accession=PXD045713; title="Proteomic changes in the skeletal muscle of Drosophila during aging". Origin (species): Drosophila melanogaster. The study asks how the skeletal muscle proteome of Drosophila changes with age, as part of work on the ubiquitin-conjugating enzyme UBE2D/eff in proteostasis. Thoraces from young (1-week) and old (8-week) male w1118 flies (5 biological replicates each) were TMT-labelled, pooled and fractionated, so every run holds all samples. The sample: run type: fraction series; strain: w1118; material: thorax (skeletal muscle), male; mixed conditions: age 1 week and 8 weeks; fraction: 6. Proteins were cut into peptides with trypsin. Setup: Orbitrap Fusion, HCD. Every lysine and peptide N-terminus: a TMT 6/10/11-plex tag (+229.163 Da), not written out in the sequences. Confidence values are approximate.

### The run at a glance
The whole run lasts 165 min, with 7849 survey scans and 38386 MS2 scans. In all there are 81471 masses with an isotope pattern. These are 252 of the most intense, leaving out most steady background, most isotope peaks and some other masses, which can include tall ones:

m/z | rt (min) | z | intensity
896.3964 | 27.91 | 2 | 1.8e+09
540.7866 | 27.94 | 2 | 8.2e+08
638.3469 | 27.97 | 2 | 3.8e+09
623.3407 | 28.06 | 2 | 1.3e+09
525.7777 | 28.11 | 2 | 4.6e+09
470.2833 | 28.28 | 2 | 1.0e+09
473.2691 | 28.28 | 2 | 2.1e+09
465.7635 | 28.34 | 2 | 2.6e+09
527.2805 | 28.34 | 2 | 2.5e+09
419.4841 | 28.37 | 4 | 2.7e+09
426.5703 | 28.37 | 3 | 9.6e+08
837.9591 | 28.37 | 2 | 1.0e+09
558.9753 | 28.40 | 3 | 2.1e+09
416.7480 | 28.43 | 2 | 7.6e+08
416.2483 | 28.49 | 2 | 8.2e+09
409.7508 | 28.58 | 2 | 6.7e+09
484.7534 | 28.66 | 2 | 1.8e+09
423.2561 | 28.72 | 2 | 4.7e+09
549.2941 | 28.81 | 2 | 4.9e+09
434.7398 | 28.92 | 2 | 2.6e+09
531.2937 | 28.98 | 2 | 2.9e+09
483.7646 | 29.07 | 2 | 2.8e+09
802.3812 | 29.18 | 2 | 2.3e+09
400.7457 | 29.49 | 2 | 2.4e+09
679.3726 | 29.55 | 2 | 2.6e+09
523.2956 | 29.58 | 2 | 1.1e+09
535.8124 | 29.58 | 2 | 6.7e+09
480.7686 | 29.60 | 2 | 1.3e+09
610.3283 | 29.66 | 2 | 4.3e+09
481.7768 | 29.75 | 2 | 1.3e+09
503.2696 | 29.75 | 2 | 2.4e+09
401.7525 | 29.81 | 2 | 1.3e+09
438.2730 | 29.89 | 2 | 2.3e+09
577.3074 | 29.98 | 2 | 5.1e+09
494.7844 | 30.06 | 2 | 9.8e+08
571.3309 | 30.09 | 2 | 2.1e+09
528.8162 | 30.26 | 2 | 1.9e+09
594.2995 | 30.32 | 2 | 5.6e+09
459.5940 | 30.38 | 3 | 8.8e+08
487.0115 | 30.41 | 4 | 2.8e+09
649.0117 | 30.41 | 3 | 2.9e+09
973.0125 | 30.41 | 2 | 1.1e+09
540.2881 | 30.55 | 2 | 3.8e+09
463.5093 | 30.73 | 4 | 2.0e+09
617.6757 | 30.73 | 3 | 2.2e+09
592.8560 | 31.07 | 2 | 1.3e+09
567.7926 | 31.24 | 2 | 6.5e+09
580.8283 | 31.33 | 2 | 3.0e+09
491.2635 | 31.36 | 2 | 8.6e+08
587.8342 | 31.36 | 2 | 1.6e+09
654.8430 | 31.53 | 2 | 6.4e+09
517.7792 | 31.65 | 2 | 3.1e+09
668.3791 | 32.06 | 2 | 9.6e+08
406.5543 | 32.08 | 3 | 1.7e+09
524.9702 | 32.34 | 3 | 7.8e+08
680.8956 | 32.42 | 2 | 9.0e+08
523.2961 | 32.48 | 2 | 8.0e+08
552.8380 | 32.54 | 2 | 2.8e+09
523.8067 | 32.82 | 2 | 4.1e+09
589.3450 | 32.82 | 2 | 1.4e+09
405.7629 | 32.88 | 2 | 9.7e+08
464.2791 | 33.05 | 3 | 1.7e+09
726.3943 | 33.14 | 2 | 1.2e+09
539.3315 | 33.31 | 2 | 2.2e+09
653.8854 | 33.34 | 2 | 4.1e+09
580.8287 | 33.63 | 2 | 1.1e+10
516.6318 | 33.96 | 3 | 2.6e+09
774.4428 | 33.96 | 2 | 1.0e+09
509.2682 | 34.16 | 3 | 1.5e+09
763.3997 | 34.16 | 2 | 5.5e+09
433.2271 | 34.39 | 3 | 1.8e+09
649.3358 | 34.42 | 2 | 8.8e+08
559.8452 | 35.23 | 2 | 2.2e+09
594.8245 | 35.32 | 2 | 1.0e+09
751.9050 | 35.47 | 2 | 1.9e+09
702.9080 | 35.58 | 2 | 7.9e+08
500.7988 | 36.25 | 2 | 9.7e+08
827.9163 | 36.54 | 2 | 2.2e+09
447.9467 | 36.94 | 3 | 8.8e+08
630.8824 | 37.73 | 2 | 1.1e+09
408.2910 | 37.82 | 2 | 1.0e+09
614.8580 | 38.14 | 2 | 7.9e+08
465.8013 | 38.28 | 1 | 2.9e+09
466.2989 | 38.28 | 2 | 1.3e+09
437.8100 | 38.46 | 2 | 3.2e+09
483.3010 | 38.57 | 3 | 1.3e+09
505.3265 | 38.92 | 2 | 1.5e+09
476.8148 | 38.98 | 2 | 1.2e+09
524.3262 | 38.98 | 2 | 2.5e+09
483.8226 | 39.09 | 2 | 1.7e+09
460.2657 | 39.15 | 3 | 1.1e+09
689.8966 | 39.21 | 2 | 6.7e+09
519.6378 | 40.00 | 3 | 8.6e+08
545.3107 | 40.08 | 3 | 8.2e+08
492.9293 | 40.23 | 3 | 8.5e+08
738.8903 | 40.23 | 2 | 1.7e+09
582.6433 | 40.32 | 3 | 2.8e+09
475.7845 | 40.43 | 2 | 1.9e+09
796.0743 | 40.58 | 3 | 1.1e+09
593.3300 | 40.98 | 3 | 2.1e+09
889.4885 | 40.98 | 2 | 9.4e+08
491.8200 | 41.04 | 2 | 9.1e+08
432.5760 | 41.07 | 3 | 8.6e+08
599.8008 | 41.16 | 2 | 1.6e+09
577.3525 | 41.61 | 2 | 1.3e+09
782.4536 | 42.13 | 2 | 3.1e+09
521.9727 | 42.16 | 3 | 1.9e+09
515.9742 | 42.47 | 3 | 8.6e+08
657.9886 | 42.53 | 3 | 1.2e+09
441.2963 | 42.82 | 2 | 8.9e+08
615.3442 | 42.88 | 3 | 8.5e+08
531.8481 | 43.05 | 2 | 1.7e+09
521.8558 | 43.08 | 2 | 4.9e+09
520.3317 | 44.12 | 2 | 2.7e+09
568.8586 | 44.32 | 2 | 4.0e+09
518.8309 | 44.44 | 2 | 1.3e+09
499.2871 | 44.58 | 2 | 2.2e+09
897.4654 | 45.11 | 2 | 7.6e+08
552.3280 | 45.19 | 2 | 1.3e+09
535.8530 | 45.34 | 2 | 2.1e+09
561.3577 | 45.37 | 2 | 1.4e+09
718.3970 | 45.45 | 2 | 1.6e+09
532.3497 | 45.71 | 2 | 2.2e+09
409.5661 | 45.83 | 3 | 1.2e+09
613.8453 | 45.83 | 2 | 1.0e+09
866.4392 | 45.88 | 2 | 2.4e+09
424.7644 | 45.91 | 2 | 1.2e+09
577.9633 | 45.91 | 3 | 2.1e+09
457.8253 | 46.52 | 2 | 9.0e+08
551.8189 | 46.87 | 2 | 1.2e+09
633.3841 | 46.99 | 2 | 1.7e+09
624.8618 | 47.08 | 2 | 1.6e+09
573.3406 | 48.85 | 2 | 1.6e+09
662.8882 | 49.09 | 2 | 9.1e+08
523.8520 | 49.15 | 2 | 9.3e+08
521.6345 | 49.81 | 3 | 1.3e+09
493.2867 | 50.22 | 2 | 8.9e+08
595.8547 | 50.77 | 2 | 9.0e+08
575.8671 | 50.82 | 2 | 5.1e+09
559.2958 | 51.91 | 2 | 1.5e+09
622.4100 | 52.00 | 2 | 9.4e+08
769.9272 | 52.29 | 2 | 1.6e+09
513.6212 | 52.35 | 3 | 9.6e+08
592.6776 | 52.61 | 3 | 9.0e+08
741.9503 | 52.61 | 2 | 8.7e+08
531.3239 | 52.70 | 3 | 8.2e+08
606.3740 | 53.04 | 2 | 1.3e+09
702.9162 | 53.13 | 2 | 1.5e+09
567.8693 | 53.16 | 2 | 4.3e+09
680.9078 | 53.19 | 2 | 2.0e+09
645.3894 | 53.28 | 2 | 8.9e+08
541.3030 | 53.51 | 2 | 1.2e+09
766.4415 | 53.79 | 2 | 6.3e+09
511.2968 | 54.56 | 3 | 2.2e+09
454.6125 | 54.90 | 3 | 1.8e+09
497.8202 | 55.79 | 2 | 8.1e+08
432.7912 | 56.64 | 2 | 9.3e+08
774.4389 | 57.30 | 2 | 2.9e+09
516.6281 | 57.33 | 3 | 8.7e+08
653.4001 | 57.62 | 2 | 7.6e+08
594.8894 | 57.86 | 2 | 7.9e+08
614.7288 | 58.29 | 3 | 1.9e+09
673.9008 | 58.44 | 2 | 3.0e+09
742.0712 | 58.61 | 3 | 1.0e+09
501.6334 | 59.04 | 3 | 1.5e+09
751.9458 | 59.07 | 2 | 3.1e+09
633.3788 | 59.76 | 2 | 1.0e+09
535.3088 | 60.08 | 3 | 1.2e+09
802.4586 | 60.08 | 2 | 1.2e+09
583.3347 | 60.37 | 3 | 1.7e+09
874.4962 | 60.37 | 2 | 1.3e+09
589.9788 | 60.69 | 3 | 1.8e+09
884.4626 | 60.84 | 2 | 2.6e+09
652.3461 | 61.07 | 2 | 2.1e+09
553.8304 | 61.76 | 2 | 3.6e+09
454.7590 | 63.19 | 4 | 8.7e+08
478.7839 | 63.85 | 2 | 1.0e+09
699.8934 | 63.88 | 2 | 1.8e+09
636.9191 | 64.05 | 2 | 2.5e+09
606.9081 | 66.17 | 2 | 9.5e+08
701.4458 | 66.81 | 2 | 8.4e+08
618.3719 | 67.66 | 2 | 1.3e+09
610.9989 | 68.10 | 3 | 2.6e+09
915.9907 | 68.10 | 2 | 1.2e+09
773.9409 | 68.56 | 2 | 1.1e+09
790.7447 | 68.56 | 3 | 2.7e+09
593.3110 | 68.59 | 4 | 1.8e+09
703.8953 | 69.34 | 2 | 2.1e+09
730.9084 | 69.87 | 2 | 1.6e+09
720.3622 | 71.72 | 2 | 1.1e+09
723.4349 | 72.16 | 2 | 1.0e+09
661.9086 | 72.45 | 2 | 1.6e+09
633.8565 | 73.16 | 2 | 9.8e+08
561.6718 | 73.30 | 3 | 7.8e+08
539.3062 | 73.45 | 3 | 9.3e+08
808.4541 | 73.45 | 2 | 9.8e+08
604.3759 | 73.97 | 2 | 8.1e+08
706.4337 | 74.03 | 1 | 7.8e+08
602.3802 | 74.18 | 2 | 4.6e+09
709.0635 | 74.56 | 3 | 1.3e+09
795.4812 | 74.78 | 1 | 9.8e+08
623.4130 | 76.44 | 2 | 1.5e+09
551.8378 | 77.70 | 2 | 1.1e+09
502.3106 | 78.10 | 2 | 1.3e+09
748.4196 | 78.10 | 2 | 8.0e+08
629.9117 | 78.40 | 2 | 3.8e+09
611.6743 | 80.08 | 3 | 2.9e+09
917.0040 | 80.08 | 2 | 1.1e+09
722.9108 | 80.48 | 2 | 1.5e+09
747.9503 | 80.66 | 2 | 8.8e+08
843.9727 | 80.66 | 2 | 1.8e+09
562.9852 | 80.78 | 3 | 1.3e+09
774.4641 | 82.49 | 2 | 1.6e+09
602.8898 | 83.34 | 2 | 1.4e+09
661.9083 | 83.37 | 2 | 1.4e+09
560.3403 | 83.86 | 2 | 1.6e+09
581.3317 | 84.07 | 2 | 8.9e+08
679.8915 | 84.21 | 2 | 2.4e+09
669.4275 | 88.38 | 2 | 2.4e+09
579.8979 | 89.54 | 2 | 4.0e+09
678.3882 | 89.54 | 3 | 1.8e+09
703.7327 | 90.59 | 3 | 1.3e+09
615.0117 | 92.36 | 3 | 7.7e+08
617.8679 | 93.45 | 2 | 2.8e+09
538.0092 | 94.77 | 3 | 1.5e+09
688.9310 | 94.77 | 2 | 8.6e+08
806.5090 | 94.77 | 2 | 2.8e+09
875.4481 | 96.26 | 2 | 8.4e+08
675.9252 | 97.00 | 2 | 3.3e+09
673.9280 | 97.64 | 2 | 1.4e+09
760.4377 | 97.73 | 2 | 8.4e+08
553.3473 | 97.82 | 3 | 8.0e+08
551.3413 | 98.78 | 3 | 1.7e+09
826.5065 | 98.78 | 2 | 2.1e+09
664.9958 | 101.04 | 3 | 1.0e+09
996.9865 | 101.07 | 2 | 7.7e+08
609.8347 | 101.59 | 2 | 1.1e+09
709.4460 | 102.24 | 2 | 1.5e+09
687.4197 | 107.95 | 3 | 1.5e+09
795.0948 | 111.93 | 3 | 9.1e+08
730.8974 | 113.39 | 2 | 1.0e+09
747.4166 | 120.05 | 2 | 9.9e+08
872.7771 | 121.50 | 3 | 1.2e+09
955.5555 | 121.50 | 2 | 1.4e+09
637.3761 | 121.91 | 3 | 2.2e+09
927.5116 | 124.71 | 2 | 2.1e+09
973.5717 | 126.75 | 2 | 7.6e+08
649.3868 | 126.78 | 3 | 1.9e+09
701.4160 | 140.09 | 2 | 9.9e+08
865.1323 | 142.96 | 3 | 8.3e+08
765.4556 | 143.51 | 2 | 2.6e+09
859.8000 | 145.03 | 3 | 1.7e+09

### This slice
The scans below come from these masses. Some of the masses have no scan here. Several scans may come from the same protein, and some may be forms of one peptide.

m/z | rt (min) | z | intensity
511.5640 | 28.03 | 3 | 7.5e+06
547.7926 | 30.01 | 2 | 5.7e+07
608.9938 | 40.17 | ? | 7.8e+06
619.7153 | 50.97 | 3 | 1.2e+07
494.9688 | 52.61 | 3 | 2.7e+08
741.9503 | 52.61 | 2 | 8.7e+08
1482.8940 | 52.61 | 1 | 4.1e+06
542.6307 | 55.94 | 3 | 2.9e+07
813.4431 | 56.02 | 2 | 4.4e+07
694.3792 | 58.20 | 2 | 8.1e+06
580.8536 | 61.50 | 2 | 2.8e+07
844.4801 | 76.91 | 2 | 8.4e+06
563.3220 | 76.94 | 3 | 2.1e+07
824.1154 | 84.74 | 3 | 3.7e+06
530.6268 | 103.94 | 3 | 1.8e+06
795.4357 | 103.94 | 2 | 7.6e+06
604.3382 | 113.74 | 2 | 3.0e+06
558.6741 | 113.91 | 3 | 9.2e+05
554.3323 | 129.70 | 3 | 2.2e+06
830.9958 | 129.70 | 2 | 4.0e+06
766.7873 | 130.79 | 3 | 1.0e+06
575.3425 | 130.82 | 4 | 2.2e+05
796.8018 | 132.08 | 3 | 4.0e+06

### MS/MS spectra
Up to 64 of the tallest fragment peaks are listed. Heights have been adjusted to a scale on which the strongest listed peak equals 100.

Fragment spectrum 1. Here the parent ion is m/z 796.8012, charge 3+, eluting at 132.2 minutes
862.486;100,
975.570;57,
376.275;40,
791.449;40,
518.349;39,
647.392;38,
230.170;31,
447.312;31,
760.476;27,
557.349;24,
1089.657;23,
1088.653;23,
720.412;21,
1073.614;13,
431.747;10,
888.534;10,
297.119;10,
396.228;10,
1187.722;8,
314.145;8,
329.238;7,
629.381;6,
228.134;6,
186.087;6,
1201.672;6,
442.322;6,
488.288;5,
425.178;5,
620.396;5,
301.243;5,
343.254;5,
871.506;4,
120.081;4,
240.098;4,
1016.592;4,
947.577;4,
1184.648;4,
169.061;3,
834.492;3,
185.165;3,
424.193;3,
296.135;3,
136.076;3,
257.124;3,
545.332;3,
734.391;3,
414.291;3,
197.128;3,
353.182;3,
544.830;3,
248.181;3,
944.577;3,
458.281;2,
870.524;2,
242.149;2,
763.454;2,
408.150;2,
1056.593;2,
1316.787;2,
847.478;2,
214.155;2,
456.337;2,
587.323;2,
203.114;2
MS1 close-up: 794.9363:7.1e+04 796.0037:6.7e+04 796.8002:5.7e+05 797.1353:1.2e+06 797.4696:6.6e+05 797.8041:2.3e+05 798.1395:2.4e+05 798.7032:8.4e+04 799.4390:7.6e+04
Peptide call: VIDYAALLVQGQQLEAAK
Confidence: 99%
Annotated peaks: 862.486 b6, 975.570 b7, 376.275 y1, 791.449 b5, 518.349 y3, 647.392 y4, 230.170 tag ion, 447.312 y2, 760.476 y5, 557.349 b3, 1089.657 b8 13C, 1088.653 b8, 720.412 b4, 1073.614 y8, 888.534 y6, 1187.722 b9, 314.145 internal QGQ, 329.238 b1, 629.381 y4-H2O, 228.134 internal VQ, 186.087 internal QG, 1201.672 y9, 442.322 b2, 301.243 a1, 871.506 y6-NH3, 1016.592 y7, 947.577 a7, 1184.648 y9-NH3, 834.492 a6, 136.076 Imm-Y, 257.124 internal QQ, 870.524 y6-H2O, 242.149 internal QL, 763.454 a5, 1056.593 y8-NH3, 214.155 internal QL-CO

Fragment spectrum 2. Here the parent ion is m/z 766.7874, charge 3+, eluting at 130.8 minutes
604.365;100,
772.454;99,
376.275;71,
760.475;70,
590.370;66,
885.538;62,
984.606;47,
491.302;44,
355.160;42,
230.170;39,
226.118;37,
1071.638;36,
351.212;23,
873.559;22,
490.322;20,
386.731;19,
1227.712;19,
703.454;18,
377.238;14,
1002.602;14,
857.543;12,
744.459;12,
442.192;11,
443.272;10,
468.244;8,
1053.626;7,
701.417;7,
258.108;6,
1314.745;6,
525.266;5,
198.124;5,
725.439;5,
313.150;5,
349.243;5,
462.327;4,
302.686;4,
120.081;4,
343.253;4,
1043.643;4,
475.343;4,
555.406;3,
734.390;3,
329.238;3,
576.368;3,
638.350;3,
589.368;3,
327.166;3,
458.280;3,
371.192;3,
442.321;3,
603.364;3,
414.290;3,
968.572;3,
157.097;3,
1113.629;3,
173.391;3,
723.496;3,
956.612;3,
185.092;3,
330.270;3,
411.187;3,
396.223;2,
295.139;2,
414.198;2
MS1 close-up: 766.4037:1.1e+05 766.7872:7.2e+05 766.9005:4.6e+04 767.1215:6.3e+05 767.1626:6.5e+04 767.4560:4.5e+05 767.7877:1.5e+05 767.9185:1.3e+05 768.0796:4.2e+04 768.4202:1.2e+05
Peptide call: FINPAIVSPQELGIVDK
Confidence: 99%
Annotated peaks: 604.365 b3, 772.454 b5, 376.275 y1, 760.475 y5, 590.370 y3, 885.538 b6, 984.606 b7, 491.302 y2, 355.160 internal PQE, 230.170 tag ion, 226.118 internal PQ, 1071.638 b8, 873.559 y6, 490.322 b2, 1227.712 y9, 703.454 y4, 377.238 b1, 1002.602 y7, 857.543 a6, 744.459 a5, 442.192 internal SPQE, 468.244 internal PQEL, 1053.626 b8-H2O, 701.417 b4, 258.108 internal QE, 1314.745 y10, 525.266 internal PQELG, 198.124 internal PQ-CO, 313.150 internal SPQ, 349.243 a1, 462.327 a2, 120.081 Imm-F, 1043.643 a8, 576.368 a3, 638.350 internal PQELGI, 371.192 internal QEL, 157.097 internal SP-CO, 1113.629 y8-NH3, 956.612 a7, 185.092 internal SP, 396.223 internal INPA, 295.139 internal SPQ-H2O

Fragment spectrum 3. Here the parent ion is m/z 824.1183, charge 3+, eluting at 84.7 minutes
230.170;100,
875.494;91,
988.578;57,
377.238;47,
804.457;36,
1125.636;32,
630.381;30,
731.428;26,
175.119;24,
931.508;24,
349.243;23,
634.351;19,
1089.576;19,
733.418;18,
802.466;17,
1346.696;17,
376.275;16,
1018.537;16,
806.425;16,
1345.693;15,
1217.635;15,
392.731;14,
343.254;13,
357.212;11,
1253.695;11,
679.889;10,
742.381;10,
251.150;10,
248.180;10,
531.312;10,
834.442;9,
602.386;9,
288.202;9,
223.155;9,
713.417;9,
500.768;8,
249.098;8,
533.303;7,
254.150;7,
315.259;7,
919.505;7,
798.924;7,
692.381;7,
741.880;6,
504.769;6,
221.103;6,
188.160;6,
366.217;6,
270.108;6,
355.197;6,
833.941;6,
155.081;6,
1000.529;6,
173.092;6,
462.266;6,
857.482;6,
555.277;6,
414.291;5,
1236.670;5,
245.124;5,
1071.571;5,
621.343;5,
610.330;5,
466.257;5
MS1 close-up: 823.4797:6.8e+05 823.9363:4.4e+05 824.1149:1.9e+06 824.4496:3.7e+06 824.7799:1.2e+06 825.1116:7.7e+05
Peptide call: FPGVTAESAQQHLAAVTATVSR
Confidence: 90%
Annotated peaks: 230.170 tag ion, 875.494 y9, 988.578 y10, 377.238 b1, 804.457 y8, 1125.636 y11, 630.381 b4, 731.428 b5, 175.119 y1, 931.508 b7, 349.243 a1, 634.351 y6, 1089.576 b9, 733.418 y7, 802.466 b6, 1346.696 b11 13C, 1018.537 b8, 1345.693 b11, 1217.635 b10, 1253.695 y12, 742.381 b12^2 13C, 251.150 internal HL, 531.312 b3, 834.442 b14^2 13C, 602.386 a4, 223.155 internal HL-CO, 713.417 b5-H2O, 533.303 y5, 254.150 internal PGV, 741.880 b12^2, 355.197 internal PGVT, 833.941 b14^2, 155.081 internal PG, 1000.529 b8-H2O, 173.092 internal TA, 462.266 y4, 857.482 y9-H2O, 555.277 internal PGVTAE, 1236.670 y12-NH3, 245.124 y2-NH3, 1071.571 b9-H2O

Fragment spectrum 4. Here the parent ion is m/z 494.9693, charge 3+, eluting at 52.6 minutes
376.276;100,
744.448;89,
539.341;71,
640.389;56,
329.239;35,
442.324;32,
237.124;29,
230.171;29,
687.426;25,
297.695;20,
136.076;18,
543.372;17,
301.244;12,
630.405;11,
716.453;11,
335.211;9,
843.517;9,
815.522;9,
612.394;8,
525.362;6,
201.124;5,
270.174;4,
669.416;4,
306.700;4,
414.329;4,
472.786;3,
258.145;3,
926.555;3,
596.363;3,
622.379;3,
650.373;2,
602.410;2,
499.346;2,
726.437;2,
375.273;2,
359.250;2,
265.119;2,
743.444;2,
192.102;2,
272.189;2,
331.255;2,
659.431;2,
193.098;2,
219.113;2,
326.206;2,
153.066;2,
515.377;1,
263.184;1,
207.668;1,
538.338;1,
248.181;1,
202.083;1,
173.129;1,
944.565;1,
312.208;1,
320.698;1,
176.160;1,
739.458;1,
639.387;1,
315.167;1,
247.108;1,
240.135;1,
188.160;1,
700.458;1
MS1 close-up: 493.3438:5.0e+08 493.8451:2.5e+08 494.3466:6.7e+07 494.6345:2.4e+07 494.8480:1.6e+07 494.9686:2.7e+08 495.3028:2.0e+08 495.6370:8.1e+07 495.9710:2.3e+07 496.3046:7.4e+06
Peptide call: VITSGGVTYK
Confidence: 99%
Annotated peaks: 376.276 y1, 744.448 b6, 539.341 y2, 640.389 y3, 329.239 b1, 442.324 b2, 237.124 internal TY-CO, 230.171 tag ion, 687.426 b5, 136.076 Imm-Y, 543.372 b3, 301.244 a1, 630.405 b4, 716.453 a6, 843.517 b7, 815.522 a7, 612.394 b4-H2O, 525.362 b3-H2O, 201.124 internal VT, 270.174 y2^2, 669.416 b5-H2O, 414.329 a2, 258.145 internal GVT, 926.555 b8-H2O, 622.379 y3-H2O, 602.410 a4, 726.437 b6-H2O, 359.250 y1-NH3, 265.119 internal TY, 659.431 a5, 515.377 a3, 202.083 internal SGG, 173.129 internal VT-CO, 944.565 b8, 320.698 y3^2, 739.458 y4, 315.167 internal GGVT, 247.108 internal TY-H2O, 240.135 internal GVT-H2O

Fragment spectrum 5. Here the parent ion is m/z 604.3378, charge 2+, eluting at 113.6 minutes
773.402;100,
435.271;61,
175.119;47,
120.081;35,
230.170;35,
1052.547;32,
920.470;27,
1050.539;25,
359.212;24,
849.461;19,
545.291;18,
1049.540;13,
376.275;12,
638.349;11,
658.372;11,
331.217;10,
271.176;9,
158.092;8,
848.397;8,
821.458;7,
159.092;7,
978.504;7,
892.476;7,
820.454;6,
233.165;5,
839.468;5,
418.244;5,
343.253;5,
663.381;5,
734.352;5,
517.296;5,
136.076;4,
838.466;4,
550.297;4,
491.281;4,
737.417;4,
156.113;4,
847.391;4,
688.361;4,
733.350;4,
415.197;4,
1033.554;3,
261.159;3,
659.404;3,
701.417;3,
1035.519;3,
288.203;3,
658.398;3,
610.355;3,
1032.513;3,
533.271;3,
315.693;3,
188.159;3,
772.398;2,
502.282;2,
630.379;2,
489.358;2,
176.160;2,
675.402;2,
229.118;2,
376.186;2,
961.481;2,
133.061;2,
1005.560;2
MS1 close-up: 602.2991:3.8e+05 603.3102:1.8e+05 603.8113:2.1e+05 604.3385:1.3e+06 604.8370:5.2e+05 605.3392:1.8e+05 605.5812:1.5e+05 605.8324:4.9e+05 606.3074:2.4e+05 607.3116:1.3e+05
Peptide call: EWLDFLR
Confidence: 99%
Annotated peaks: 773.402 b4, 435.271 y3, 175.119 y1, 120.081 Imm-F, 230.170 tag ion, 920.470 b5, 359.212 b1, 849.461 y6, 545.291 b2, 658.372 b3, 331.217 a1, 271.176 y2-NH3, 158.092 y1-NH3, 159.092 Imm-W, 892.476 a5, 233.165 internal FL-CO, 418.244 y3-NH3, 663.381 y5, 517.296 a2, 550.297 y4, 415.197 internal WLD, 1033.554 b6, 261.159 internal FL, 288.203 y2, 533.271 y4-NH3, 630.379 a3, 229.118 internal LD, 376.186 internal LDF, 1005.560 a6

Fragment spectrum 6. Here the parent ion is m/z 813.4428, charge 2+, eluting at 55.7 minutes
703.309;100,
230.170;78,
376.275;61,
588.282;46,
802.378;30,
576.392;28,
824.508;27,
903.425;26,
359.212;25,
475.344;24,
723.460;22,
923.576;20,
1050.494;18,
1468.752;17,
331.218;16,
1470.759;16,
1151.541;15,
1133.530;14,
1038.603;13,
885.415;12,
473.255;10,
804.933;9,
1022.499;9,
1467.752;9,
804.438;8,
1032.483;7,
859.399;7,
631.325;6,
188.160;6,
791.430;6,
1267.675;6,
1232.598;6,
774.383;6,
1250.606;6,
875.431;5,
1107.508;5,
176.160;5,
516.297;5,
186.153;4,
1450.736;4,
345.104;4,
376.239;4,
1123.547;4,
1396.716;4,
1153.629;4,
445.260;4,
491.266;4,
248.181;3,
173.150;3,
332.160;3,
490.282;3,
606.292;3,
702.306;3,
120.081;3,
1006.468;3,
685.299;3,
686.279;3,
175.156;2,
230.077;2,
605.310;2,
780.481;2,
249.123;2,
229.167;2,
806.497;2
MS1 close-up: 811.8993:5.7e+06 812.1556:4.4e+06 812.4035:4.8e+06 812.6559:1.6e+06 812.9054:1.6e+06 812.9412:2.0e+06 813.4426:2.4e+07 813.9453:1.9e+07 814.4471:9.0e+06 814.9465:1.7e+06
Peptide call: ENDDVTFTVK
Confidence: 99%
Annotated peaks: 703.309 b4, 230.170 tag ion, 376.275 y1, 588.282 b3, 802.378 b5, 576.392 y3, 824.508 y5, 903.425 b6, 359.212 b1, 475.344 y2, 723.460 y4, 923.576 y6, 1050.494 b7, 331.218 a1, 1151.541 b8, 1133.530 b8-H2O, 1038.603 y7, 885.415 b6-H2O, 473.255 b2, 804.933 precursor-NH3^2, 1022.499 a7, 804.438 precursor-H2O^2, 1032.483 b7-H2O, 1267.675 y9, 1232.598 b9-H2O, 774.383 a5, 1250.606 b9, 875.431 a6, 345.104 internal NDD, 1123.547 a8, 1153.629 y8, 445.260 a2, 120.081 Imm-F, 685.299 b4-H2O, 686.279 b4-NH3, 230.077 internal ND, 249.123 internal TF, 806.497 y5-H2O

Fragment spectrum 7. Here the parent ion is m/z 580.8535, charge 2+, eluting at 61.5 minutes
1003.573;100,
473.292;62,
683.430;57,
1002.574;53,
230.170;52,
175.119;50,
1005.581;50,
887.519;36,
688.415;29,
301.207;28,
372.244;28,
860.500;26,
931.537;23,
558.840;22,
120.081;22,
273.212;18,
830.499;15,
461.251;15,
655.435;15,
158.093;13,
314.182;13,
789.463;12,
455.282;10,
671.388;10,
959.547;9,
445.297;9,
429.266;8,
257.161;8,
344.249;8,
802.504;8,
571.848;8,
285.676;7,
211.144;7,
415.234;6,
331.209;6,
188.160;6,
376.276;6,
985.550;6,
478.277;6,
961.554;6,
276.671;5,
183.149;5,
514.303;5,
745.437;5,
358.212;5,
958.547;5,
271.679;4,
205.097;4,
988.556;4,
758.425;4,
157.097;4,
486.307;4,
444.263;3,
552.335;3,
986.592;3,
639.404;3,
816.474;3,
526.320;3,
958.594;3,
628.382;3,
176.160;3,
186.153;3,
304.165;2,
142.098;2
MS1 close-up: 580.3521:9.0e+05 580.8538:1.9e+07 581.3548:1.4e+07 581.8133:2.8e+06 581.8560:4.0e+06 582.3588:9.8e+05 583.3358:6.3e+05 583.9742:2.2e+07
Peptide call: AATPLFGVR
Confidence: 99%
Annotated peaks: 473.292 b3, 683.430 b5, 230.170 tag ion, 175.119 y1, 887.519 b7, 688.415 y6, 301.207 b1, 372.244 b2, 860.500 y8, 120.081 Imm-F, 273.212 a1, 830.499 b6, 461.251 y4-NH3, 655.435 a5, 158.093 y1-NH3, 314.182 y3-NH3, 789.463 y7, 455.282 b3-H2O, 671.388 y6-NH3, 445.297 a3, 257.161 y2-NH3, 344.249 a2, 802.504 a6, 571.848 precursor-H2O^2, 211.144 internal PL, 415.234 internal PLFG, 331.209 y3, 478.277 y4, 183.149 internal PL-CO, 514.303 internal PLFGV, 358.212 internal PLF, 205.097 internal FG, 157.097 internal GV, 552.335 b4-H2O, 986.592 b8, 958.594 a8, 304.165 internal FGV

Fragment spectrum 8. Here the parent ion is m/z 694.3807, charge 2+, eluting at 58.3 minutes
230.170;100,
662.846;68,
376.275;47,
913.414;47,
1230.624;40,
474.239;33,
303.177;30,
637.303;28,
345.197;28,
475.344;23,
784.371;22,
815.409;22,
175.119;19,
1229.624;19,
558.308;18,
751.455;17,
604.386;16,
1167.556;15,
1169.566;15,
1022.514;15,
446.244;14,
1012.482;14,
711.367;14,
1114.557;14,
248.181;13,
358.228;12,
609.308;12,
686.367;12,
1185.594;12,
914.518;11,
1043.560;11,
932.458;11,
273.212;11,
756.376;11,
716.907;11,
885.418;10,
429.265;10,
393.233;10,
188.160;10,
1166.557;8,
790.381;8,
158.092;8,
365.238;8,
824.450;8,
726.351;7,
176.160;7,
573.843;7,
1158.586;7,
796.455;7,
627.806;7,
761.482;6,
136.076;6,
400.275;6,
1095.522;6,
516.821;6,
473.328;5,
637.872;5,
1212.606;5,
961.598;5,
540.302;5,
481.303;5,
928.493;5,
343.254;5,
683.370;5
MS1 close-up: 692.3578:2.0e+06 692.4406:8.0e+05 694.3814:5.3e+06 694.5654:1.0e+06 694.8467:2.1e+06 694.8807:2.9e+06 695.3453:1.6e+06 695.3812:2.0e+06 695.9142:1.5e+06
Peptide call: DEYFEVK
Confidence: 99%
Annotated peaks: 230.170 tag ion, 376.275 y1, 913.414 b5, 474.239 b2, 637.303 b3, 345.197 b1, 475.344 y2, 784.371 b4, 751.455 y4, 604.386 y3, 446.244 a2, 1012.482 b6, 609.308 a3, 914.518 y5, 1043.560 y6, 756.376 a4, 885.418 a5, 136.076 Imm-Y

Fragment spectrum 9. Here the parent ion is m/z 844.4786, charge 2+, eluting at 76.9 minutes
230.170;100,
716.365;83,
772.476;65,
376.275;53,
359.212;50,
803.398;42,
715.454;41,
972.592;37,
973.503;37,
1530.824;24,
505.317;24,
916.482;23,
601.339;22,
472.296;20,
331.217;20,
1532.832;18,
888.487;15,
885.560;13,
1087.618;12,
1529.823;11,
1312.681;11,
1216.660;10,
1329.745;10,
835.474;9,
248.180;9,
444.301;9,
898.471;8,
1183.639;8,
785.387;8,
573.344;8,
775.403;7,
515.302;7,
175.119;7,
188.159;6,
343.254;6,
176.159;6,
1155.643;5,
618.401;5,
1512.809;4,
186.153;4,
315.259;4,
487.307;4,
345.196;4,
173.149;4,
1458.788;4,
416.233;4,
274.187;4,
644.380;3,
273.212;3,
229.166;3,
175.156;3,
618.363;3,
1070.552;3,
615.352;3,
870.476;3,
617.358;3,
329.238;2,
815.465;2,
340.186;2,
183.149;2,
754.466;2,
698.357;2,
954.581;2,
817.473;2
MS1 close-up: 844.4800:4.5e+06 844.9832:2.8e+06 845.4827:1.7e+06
Peptide call: ELEDSLGPLEK
Confidence: 99%
Annotated peaks: 230.170 tag ion, 716.365 b4, 772.476 y5, 376.275 y1, 359.212 b1, 803.398 b5, 715.454 y4, 972.592 y7, 973.503 b7, 505.317 y2, 916.482 b6, 601.339 b3, 472.296 b2, 331.217 a1, 888.487 a6, 885.560 y6, 1087.618 y8, 1312.681 b10, 1216.660 y9, 1329.745 y10, 835.474 precursor-H2O^2, 444.301 a2, 898.471 b6-H2O, 1183.639 b9, 785.387 b5-H2O, 573.344 a3, 775.403 a5, 1155.643 a9, 618.401 y3, 487.307 y2-H2O, 1070.552 b8, 340.186 internal PLE, 754.466 y5-H2O, 698.357 b4-H2O, 954.581 y7-H2O

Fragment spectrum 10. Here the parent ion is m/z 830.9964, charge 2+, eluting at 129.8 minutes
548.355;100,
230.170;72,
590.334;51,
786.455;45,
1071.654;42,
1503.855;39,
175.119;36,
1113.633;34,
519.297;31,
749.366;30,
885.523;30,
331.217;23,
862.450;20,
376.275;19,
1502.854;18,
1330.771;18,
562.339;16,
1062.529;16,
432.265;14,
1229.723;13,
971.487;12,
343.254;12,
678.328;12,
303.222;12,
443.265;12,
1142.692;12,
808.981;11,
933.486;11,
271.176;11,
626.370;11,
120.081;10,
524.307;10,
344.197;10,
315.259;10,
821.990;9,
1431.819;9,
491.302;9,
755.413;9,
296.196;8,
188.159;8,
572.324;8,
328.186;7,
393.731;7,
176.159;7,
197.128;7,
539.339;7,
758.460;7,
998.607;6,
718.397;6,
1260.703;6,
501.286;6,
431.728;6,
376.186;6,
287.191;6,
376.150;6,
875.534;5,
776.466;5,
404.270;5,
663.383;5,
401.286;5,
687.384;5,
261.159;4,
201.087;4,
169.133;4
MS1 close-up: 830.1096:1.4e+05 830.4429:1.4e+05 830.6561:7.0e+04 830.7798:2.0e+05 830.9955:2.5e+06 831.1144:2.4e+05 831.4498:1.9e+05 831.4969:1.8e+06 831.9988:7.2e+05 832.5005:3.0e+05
Peptide call: TTSAPVVIDFLIR
Confidence: 99%
Annotated peaks: 548.355 y4, 230.170 tag ion, 590.334 b4, 786.455 b6, 1071.654 y9, 175.119 y1, 1113.633 b9, 519.297 b3, 885.523 b7, 331.217 b1, 1330.771 y12, 562.339 a4, 432.265 b2, 1229.723 y11, 303.222 a1, 1142.692 y10, 271.176 y2-NH3, 120.081 Imm-F, 524.307 internal PVVID, 821.990 precursor-H2O^2, 491.302 a3, 296.196 internal PVV, 572.324 b4-H2O, 328.186 internal VID, 197.128 internal PV, 758.460 y6-H2O, 998.607 b8, 1260.703 b10, 501.286 b3-H2O, 376.186 internal IDF, 875.534 y7, 776.466 y6, 404.270 a2, 663.383 y5, 401.286 y3, 687.384 b5, 261.159 internal FL, 169.133 internal PV-CO

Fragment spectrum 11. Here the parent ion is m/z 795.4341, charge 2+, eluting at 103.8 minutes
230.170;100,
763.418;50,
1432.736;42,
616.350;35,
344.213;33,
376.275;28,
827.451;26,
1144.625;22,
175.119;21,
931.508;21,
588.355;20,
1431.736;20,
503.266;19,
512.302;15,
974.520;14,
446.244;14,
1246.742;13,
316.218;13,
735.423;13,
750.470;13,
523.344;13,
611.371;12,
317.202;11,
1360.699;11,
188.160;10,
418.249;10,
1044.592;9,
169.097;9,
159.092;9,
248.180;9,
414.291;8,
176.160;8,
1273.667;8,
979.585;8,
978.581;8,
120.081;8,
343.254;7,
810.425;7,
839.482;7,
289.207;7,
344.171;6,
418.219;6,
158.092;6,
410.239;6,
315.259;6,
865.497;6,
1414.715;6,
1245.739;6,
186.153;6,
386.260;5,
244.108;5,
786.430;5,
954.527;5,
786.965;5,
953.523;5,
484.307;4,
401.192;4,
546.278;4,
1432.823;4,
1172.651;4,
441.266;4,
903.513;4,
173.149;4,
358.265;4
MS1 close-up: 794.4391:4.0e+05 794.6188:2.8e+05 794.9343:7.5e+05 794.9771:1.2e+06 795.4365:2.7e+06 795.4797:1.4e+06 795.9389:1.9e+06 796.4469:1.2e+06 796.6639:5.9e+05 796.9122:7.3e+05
Peptide call: SEGLFPALQGWR
Confidence: 99%
Annotated peaks: 230.170 tag ion, 763.418 b5, 616.350 b4, 827.451 y7, 1144.625 y10, 175.119 y1, 931.508 b7, 588.355 a4, 503.266 b3, 974.520 y8, 446.244 b2, 735.423 a5, 317.202 b1, 418.249 a2, 1044.592 b8, 159.092 Imm-W, 1273.667 y11, 120.081 Imm-F, 810.425 y7-NH3, 289.207 a1, 344.171 y2-NH3, 418.219 y3, 158.092 y1-NH3, 410.239 internal PALQ, 786.430 precursor-H2O^2, 401.192 y3-NH3, 546.278 y4, 1172.651 b9, 903.513 a7

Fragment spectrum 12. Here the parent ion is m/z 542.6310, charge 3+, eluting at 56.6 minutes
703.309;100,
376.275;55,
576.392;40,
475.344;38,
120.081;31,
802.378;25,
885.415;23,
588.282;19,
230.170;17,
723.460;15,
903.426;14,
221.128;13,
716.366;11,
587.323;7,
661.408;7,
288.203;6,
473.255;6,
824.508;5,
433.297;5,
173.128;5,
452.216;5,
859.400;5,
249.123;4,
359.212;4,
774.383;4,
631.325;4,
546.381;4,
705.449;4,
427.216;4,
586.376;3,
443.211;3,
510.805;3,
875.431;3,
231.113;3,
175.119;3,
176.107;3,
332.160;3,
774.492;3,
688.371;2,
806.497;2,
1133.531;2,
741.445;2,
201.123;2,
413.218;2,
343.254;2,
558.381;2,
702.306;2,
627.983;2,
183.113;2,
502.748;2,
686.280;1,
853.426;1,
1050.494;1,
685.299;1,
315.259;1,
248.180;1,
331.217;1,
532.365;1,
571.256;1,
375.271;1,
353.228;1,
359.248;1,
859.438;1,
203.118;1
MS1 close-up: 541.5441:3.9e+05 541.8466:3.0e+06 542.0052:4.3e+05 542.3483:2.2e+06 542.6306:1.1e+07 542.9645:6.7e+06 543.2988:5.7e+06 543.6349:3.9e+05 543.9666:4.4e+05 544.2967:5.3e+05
Same neutral mass as scan 6, at another charge. The peaks in common include scan 6's b5, b6, b7, y1, y2, y3, y4 and y5.
Peptide call: ENDDVTFTVK
Confidence: 99%
Annotated peaks: 703.309 b4, 376.275 y1, 576.392 y3, 475.344 y2, 120.081 Imm-F, 802.378 b5, 885.415 b6-H2O, 588.282 b3, 230.170 tag ion, 723.460 y4, 903.426 b6, 221.128 internal TF-CO, 473.255 b2, 824.508 y5, 173.128 internal VT-CO, 249.123 internal TF, 359.212 b1, 774.383 a5, 705.449 y4-H2O, 510.805 y7-H2O^2, 875.431 a6, 231.113 internal TF-H2O, 806.497 y5-H2O, 1133.531 b8-H2O, 201.123 internal VT, 558.381 y3-H2O, 183.113 internal VT-H2O, 686.280 b4-NH3, 1050.494 b7, 685.299 b4-H2O, 331.217 a1, 571.256 b3-NH3, 353.228 y4-H2O^2, 359.248 y1-NH3

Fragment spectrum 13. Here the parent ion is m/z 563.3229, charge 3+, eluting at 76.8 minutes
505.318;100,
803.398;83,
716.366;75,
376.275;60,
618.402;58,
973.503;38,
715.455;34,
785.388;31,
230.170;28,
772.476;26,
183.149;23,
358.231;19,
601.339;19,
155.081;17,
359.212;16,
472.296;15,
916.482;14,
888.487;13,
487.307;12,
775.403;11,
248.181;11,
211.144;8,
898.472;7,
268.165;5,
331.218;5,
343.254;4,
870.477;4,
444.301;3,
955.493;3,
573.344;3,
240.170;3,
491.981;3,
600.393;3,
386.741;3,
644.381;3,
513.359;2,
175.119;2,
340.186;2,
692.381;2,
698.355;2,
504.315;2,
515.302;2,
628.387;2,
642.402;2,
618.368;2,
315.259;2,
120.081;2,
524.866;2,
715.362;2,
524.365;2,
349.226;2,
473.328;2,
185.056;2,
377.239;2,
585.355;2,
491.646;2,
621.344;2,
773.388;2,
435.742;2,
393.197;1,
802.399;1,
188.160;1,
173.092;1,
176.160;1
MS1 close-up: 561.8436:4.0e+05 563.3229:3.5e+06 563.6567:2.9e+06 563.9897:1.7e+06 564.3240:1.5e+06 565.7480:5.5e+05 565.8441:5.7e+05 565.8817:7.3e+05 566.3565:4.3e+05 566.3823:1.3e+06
The same neutral mass as scan 9, in a different charge state and at about the same time. Shared peaks include that scan's b5, b6, b7, y1, y2, y3, y4 and y5.
Peptide call: ELEDSLGPLEK
Confidence: 99%
Annotated peaks: 505.318 y2, 803.398 b5, 716.366 b4, 376.275 y1, 618.402 y3, 973.503 b7, 715.455 y4, 785.388 b5-H2O, 230.170 tag ion, 772.476 y5, 183.149 internal PL-CO, 358.231 y4^2, 601.339 b3, 155.081 internal GP, 359.212 b1, 472.296 b2, 916.482 b6, 888.487 a6, 487.307 y2-H2O, 775.403 a5, 211.144 internal PL, 898.472 b6-H2O, 268.165 internal LGP, 331.218 a1, 444.301 a2, 955.493 b7-H2O, 573.344 a3, 600.393 y3-H2O, 386.741 y5^2, 340.186 internal PLE, 698.355 b4-H2O, 349.226 y4-H2O^2

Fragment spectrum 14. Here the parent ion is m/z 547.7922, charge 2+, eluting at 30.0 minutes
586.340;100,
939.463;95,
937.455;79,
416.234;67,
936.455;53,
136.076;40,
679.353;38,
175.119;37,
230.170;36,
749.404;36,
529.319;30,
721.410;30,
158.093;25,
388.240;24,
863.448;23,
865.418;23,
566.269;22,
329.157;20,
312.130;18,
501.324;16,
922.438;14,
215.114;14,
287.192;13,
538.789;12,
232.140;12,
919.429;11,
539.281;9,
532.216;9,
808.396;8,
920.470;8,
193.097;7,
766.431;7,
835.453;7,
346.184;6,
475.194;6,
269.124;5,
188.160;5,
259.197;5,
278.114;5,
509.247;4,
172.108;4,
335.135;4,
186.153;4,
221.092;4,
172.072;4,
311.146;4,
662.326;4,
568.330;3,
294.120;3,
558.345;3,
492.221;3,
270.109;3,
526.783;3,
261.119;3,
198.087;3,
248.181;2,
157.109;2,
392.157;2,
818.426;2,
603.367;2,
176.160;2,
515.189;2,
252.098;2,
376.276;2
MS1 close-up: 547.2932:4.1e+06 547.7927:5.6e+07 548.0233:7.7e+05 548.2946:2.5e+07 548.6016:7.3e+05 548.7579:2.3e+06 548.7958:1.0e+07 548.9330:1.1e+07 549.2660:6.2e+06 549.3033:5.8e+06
Peptide call: GEIGYNGR
Confidence: 99%
Annotated peaks: 586.340 b4, 416.234 b2, 136.076 Imm-Y, 679.353 y6, 175.119 y1, 230.170 tag ion, 749.404 b5, 529.319 b3, 721.410 a5, 158.093 y1-NH3, 388.240 a2, 863.448 b6, 566.269 y5, 329.157 y3-NH3, 501.324 a3, 215.114 y2-NH3, 287.192 b1, 538.789 precursor-H2O^2, 232.140 y2, 539.281 precursor-NH3^2, 808.396 y7, 920.470 b7, 193.097 internal GY-CO, 835.453 a6, 346.184 y3, 259.197 a1, 278.114 internal YN, 509.247 y4, 335.135 internal GYN, 221.092 internal GY, 172.072 internal NG, 662.326 y6-NH3, 568.330 b4-H2O, 558.345 a4, 492.221 y4-NH3, 157.109 y1-H2O, 392.157 internal GYNG

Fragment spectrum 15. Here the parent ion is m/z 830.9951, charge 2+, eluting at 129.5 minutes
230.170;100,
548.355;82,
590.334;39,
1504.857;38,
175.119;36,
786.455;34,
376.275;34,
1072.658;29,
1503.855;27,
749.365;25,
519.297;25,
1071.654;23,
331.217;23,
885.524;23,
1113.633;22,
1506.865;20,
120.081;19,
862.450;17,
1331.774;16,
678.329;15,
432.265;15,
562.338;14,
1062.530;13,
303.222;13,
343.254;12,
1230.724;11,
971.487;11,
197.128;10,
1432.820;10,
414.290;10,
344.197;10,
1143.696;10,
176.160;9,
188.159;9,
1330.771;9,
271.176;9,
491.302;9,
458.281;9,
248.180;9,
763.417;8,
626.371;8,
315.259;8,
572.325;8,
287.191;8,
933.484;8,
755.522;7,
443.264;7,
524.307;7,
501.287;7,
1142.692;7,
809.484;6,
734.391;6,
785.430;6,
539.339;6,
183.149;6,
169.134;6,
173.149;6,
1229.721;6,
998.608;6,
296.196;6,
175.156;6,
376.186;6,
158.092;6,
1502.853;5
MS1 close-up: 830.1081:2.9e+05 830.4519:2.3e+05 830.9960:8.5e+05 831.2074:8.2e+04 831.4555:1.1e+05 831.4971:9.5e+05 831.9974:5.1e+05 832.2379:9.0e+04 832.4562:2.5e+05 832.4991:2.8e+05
The same precursor as scan 10 and at about the same time. The peaks in common include scan 10's b8, b9, y1, y4, y9, y10, y11 and y12.
Peptide call: TTSAPVVIDFLIR
Confidence: 99%
Annotated peaks: 230.170 tag ion, 548.355 y4, 590.334 b4, 175.119 y1, 786.455 b6, 1072.658 y9 13C, 519.297 b3, 1071.654 y9, 331.217 b1, 885.524 b7, 1113.633 b9, 120.081 Imm-F, 432.265 b2, 562.338 a4, 303.222 a1, 197.128 internal PV, 1330.771 y12, 271.176 y2-NH3, 491.302 a3, 572.325 b4-H2O, 524.307 internal PVVID, 501.287 b3-H2O, 1142.692 y10, 169.134 internal PV-CO, 1229.721 y11, 998.608 b8, 296.196 internal PVV, 376.186 internal IDF, 158.092 y1-NH3

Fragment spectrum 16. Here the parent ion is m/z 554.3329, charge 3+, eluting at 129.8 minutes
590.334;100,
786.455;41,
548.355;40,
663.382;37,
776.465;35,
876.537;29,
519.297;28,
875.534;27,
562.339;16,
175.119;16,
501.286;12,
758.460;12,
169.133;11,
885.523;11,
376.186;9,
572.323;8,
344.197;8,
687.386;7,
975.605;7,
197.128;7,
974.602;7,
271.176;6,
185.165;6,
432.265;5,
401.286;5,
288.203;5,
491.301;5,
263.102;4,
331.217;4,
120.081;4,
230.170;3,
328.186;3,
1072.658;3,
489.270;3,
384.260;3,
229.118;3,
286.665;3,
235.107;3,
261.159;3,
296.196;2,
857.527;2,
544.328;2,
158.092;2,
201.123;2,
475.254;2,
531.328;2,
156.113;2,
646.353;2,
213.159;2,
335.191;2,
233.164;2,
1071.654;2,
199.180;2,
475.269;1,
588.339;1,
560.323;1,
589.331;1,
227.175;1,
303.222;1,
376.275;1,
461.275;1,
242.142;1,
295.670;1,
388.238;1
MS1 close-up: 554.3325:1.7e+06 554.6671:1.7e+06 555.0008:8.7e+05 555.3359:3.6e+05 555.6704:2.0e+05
Same neutral mass as scan 15, at another charge and at about the same time. Recurring here: scan 15's b2, b3, b4, b6, b7, y1, y4 and y9.
Peptide call: TTSAPVVIDFLIR
Confidence: 99%
Annotated peaks: 590.334 b4, 786.455 b6, 548.355 y4, 663.382 y5, 776.465 y6, 876.537 y7 13C, 519.297 b3, 875.534 y7, 562.339 a4, 175.119 y1, 501.286 b3-H2O, 758.460 y6-H2O, 169.133 internal PV-CO, 885.523 b7, 376.186 internal IDF, 572.323 b4-H2O, 687.386 b5, 975.605 y8 13C, 197.128 internal PV, 974.602 y8, 271.176 y2-NH3, 185.165 internal VI-CO, 432.265 b2, 401.286 y3, 288.203 y2, 491.301 a3, 263.102 internal DF, 331.217 b1, 120.081 Imm-F, 230.170 tag ion, 328.186 internal VID, 489.270 internal IDFL, 384.260 y3-NH3, 229.118 internal ID, 235.107 internal DF-CO, 261.159 internal FL, 296.196 internal PVV, 857.527 y7-H2O, 158.092 y1-NH3, 201.123 internal ID-CO, 475.254 internal VIDF, 531.328 y4-NH3, 646.353 y5-NH3, 213.159 internal VI, 233.164 internal FL-CO, 1071.654 y9, 199.180 internal LI-CO, 227.175 internal LI, 303.222 a1

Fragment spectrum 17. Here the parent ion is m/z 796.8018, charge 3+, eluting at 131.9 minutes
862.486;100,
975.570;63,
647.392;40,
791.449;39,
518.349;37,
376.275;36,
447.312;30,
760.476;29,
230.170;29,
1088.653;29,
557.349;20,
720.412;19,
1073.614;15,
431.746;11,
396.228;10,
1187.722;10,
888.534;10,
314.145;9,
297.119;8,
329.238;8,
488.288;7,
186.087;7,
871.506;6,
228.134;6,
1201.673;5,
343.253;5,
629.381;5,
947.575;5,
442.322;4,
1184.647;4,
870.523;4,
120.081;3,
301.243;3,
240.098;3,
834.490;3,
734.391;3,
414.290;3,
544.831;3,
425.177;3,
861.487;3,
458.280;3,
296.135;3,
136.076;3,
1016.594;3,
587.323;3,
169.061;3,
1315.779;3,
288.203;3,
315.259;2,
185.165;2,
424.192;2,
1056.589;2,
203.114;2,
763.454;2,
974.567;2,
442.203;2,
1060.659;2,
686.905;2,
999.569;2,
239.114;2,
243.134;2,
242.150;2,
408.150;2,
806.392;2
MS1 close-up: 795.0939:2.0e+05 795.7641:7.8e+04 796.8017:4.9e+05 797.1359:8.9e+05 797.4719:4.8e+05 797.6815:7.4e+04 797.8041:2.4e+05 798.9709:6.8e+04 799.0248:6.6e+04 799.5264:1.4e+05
Same precursor as scan 1 and at about the same time. Shared peaks include scan 1's y2, y3, y4, y5, y6, y7, y8 and y9.
Peptide call: VIDYAALLVQGQQLEAAK
Confidence: 99%
Annotated peaks: 862.486 b6, 975.570 b7, 647.392 y4, 791.449 b5, 518.349 y3, 376.275 y1, 447.312 y2, 760.476 y5, 230.170 tag ion, 1088.653 b8, 557.349 b3, 720.412 b4, 1073.614 y8, 1187.722 b9, 888.534 y6, 314.145 internal QGQ, 329.238 b1, 186.087 internal QG, 871.506 y6-NH3, 228.134 internal VQ, 1201.673 y9, 629.381 y4-H2O, 947.575 a7, 442.322 b2, 1184.647 y9-NH3, 870.523 y6-H2O, 301.243 a1, 834.490 a6, 136.076 Imm-Y, 1016.594 y7, 1315.779 b10, 1056.589 y8-NH3, 763.454 a5, 442.203 internal QGQQ, 1060.659 a8, 999.569 y7-NH3, 243.134 internal LE, 242.150 internal QL

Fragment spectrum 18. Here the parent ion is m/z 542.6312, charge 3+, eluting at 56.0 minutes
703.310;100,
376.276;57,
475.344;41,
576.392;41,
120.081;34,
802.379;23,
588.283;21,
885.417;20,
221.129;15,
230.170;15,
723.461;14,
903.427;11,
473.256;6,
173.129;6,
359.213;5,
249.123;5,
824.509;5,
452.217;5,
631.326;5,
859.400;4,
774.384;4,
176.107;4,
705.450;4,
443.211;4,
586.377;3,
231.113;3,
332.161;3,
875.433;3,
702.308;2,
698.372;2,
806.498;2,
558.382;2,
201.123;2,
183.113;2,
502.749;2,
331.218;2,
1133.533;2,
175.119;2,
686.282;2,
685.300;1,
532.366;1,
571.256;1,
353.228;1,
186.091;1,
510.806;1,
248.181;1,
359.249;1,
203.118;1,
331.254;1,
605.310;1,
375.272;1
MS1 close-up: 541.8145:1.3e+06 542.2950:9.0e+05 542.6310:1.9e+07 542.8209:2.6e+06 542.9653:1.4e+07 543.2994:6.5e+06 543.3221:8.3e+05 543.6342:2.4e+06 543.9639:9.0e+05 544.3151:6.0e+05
Same precursor as scan 12. The peaks in common include scan 12's b4, b5, b6, y1, y2, y3, y4 and y5.
Peptide call: ENDDVTFTVK
Confidence: 99%
Annotated peaks: 703.310 b4, 376.276 y1, 475.344 y2, 576.392 y3, 120.081 Imm-F, 802.379 b5, 588.283 b3, 885.417 b6-H2O, 221.129 internal TF-CO, 230.170 tag ion, 723.461 y4, 903.427 b6, 473.256 b2, 173.129 internal VT-CO, 359.213 b1, 249.123 internal TF, 824.509 y5, 774.384 a5, 705.450 y4-H2O, 231.113 internal TF-H2O, 875.433 a6, 806.498 y5-H2O, 558.382 y3-H2O, 201.123 internal VT, 183.113 internal VT-H2O, 331.218 a1, 1133.533 b8-H2O, 686.282 b4-NH3, 685.300 b4-H2O, 571.256 b3-NH3, 353.228 y4-H2O^2, 510.806 y7-H2O^2, 359.249 y1-NH3

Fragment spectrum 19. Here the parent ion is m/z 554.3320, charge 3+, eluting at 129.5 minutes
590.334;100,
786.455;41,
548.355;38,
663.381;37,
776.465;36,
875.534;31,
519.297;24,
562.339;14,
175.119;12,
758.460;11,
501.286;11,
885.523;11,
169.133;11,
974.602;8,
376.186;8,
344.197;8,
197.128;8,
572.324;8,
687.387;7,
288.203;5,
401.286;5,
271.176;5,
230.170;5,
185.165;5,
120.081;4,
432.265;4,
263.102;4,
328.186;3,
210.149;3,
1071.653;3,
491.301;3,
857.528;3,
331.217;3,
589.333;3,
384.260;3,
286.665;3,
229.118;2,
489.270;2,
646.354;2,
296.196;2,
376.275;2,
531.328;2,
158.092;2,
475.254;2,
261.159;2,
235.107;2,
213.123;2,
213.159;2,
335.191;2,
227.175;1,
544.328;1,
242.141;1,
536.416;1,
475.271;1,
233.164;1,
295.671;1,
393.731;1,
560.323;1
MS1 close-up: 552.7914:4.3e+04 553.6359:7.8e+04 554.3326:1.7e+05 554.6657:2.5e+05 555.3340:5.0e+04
Same neutral mass as scan 15, in a different charge state and at about the same time. Shared peaks include that scan's b2, b3, b4, b6, b7, y1, y4 and y9.
Peptide call: TTSAPVVIDFLIR
Confidence: 99%
Annotated peaks: 590.334 b4, 786.455 b6, 548.355 y4, 663.381 y5, 776.465 y6, 875.534 y7, 519.297 b3, 562.339 a4, 175.119 y1, 758.460 y6-H2O, 501.286 b3-H2O, 885.523 b7, 169.133 internal PV-CO, 974.602 y8, 376.186 internal IDF, 197.128 internal PV, 572.324 b4-H2O, 687.387 b5, 288.203 y2, 401.286 y3, 271.176 y2-NH3, 230.170 tag ion, 185.165 internal VI-CO, 120.081 Imm-F, 432.265 b2, 263.102 internal DF, 328.186 internal VID, 1071.653 y9, 491.301 a3, 857.528 y7-H2O, 331.217 b1, 384.260 y3-NH3, 229.118 internal ID, 489.270 internal IDFL, 646.354 y5-NH3, 296.196 internal PVV, 531.328 y4-NH3, 158.092 y1-NH3, 475.254 internal VIDF, 261.159 internal FL, 235.107 internal DF-CO, 213.159 internal VI, 227.175 internal LI, 233.164 internal FL-CO

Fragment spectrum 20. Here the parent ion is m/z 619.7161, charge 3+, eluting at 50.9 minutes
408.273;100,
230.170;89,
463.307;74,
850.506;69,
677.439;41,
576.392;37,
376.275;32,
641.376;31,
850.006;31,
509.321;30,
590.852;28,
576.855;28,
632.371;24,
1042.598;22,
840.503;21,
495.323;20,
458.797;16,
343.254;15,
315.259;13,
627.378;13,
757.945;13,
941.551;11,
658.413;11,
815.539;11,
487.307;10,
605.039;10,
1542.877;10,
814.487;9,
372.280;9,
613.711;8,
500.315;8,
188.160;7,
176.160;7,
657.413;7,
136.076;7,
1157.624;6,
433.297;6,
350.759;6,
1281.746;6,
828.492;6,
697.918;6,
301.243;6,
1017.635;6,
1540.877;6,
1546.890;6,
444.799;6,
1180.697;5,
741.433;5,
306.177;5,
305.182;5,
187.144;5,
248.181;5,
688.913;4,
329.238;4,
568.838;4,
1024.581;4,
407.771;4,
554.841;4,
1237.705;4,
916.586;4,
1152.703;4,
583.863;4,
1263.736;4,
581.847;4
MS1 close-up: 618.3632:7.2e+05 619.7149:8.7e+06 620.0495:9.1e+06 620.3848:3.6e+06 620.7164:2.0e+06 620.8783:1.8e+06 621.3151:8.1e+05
Peptide call: IKDTTYTISK
Confidence: 99%
Annotated peaks: 408.273 b3^2, 230.170 tag ion, 463.307 y2, 677.439 y4, 576.392 y3, 376.275 y1, 641.376 b7^2, 509.321 b5^2, 590.852 b6^2, 632.371 b7-H2O^2, 1042.598 y7, 840.503 y5, 458.797 b4^2, 343.254 b1, 315.259 a1, 757.945 y9^2, 941.551 y6, 815.539 b3, 613.711 precursor-H2O^3, 500.315 b5-H2O^2, 136.076 Imm-Y, 1157.624 y8, 350.759 b2^2, 1281.746 b7, 697.918 b8^2, 1017.635 b5, 1180.697 b6, 741.433 b9^2, 688.913 b8-H2O^2, 1024.581 y7-H2O, 916.586 b4, 1152.703 a6, 1263.736 b7-H2O, 581.847 b6-H2O^2

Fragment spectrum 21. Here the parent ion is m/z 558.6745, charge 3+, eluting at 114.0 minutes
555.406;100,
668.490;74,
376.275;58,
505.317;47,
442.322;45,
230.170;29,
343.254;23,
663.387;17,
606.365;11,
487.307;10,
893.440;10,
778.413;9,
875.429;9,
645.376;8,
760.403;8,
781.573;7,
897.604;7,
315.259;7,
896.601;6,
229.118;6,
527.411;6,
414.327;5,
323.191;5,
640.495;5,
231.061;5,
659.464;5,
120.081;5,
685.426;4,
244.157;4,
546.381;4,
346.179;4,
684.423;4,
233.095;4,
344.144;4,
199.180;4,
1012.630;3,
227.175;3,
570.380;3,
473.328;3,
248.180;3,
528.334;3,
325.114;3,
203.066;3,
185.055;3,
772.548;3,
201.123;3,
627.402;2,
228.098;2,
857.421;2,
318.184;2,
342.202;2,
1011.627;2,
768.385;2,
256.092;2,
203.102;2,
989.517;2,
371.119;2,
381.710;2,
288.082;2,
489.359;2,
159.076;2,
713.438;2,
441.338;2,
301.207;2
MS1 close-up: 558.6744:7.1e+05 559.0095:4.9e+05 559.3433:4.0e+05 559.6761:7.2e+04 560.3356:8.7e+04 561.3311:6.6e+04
Peptide call: LVLLLDDGTEK
Confidence: 99%
Annotated peaks: 555.406 b3, 668.490 b4, 376.275 y1, 505.317 y2, 442.322 b2, 230.170 tag ion, 343.254 b1, 663.387 y4, 606.365 y3, 487.307 y2-H2O, 893.440 y6, 778.413 y5, 875.429 y6-H2O, 645.376 y4-H2O, 760.403 y5-H2O, 781.573 b5, 897.604 b6 13C, 315.259 a1, 896.601 b6, 229.118 internal LD, 527.411 a3, 414.327 a2, 323.191 y4-H2O^2, 640.495 a4, 231.061 internal DD, 244.157 y2-H2O^2, 344.144 internal LDD, 199.180 internal LL-CO, 227.175 internal LL, 203.066 internal DD-CO, 201.123 internal LD-CO, 342.202 internal LLD, 1011.627 b7, 288.082 internal DDG, 159.076 internal GT

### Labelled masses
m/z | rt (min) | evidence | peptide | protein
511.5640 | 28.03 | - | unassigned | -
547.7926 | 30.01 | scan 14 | GEIGYNGR | vkg
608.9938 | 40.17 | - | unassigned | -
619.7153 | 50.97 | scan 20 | IKDTTYTISK | sls
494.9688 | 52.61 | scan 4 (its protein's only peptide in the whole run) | VITSGGVTYK | Lmpt (rests on one peptide)
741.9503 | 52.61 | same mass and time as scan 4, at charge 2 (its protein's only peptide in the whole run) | VITSGGVTYK | Lmpt (rests on one peptide)
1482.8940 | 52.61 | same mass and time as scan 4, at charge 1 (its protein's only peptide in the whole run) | VITSGGVTYK | Lmpt (rests on one peptide)
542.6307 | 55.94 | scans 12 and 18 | ENDDVTFTVK | sls
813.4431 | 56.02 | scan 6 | ENDDVTFTVK | sls
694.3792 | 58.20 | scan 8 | DEYFEVK | LD01937p (Q7PLS1)
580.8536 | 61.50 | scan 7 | AATPLFGVR | LD01937p (Q7PLS1)
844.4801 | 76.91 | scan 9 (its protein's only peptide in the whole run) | ELEDSLGPLEK | Nup62 (rests on one peptide)
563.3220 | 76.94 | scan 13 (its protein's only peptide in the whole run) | ELEDSLGPLEK | Nup62 (rests on one peptide)
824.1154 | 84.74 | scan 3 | FPGVTAESAQQHLAAVTATVSR | MIP04818p (C3KGM3)
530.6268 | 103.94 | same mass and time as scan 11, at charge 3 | SEGLFPALQGWR | LD01937p (Q7PLS1)
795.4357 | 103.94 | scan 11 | SEGLFPALQGWR | LD01937p (Q7PLS1)
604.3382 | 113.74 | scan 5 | EWLDFLR | MIP04818p (C3KGM3)
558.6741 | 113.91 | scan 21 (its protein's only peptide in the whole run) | LVLLLDDGTEK | Rab3-GAP (rests on one peptide)
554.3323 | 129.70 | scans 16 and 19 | TTSAPVVIDFLIR | LD01937p (Q7PLS1)
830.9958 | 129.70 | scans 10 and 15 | TTSAPVVIDFLIR | LD01937p (Q7PLS1)
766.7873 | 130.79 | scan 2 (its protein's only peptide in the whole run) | FINPAIVSPQELGIVDK | Nf1 (rests on one peptide)
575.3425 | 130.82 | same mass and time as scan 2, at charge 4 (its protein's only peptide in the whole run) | FINPAIVSPQELGIVDK | Nf1 (rests on one peptide)
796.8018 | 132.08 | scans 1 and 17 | VIDYAALLVQGQQLEAAK | MIP04818p (C3KGM3)

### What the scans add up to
- Scans 1, 3, 5 and 17: 3 peptides of MIP04818p (CG14786-RA, C3KGM3). These scans cover residues 794-811, 862-868 and 934-955 of its 1092 residues.
- Scans 6, 12, 18 and 20: 2 peptides of Titin (sls, Q9I7U4). These scans cover residues 17292-17301 and 17424-17433 of its 18141 residues.
- Scans 7, 8, 10, 11, 15, 16 and 19: 4 peptides of LD01937p (Dmel\CG12567, Q7PLS1). These scans cover residues 97-115, 127-135 and 269-281 of its 349 residues.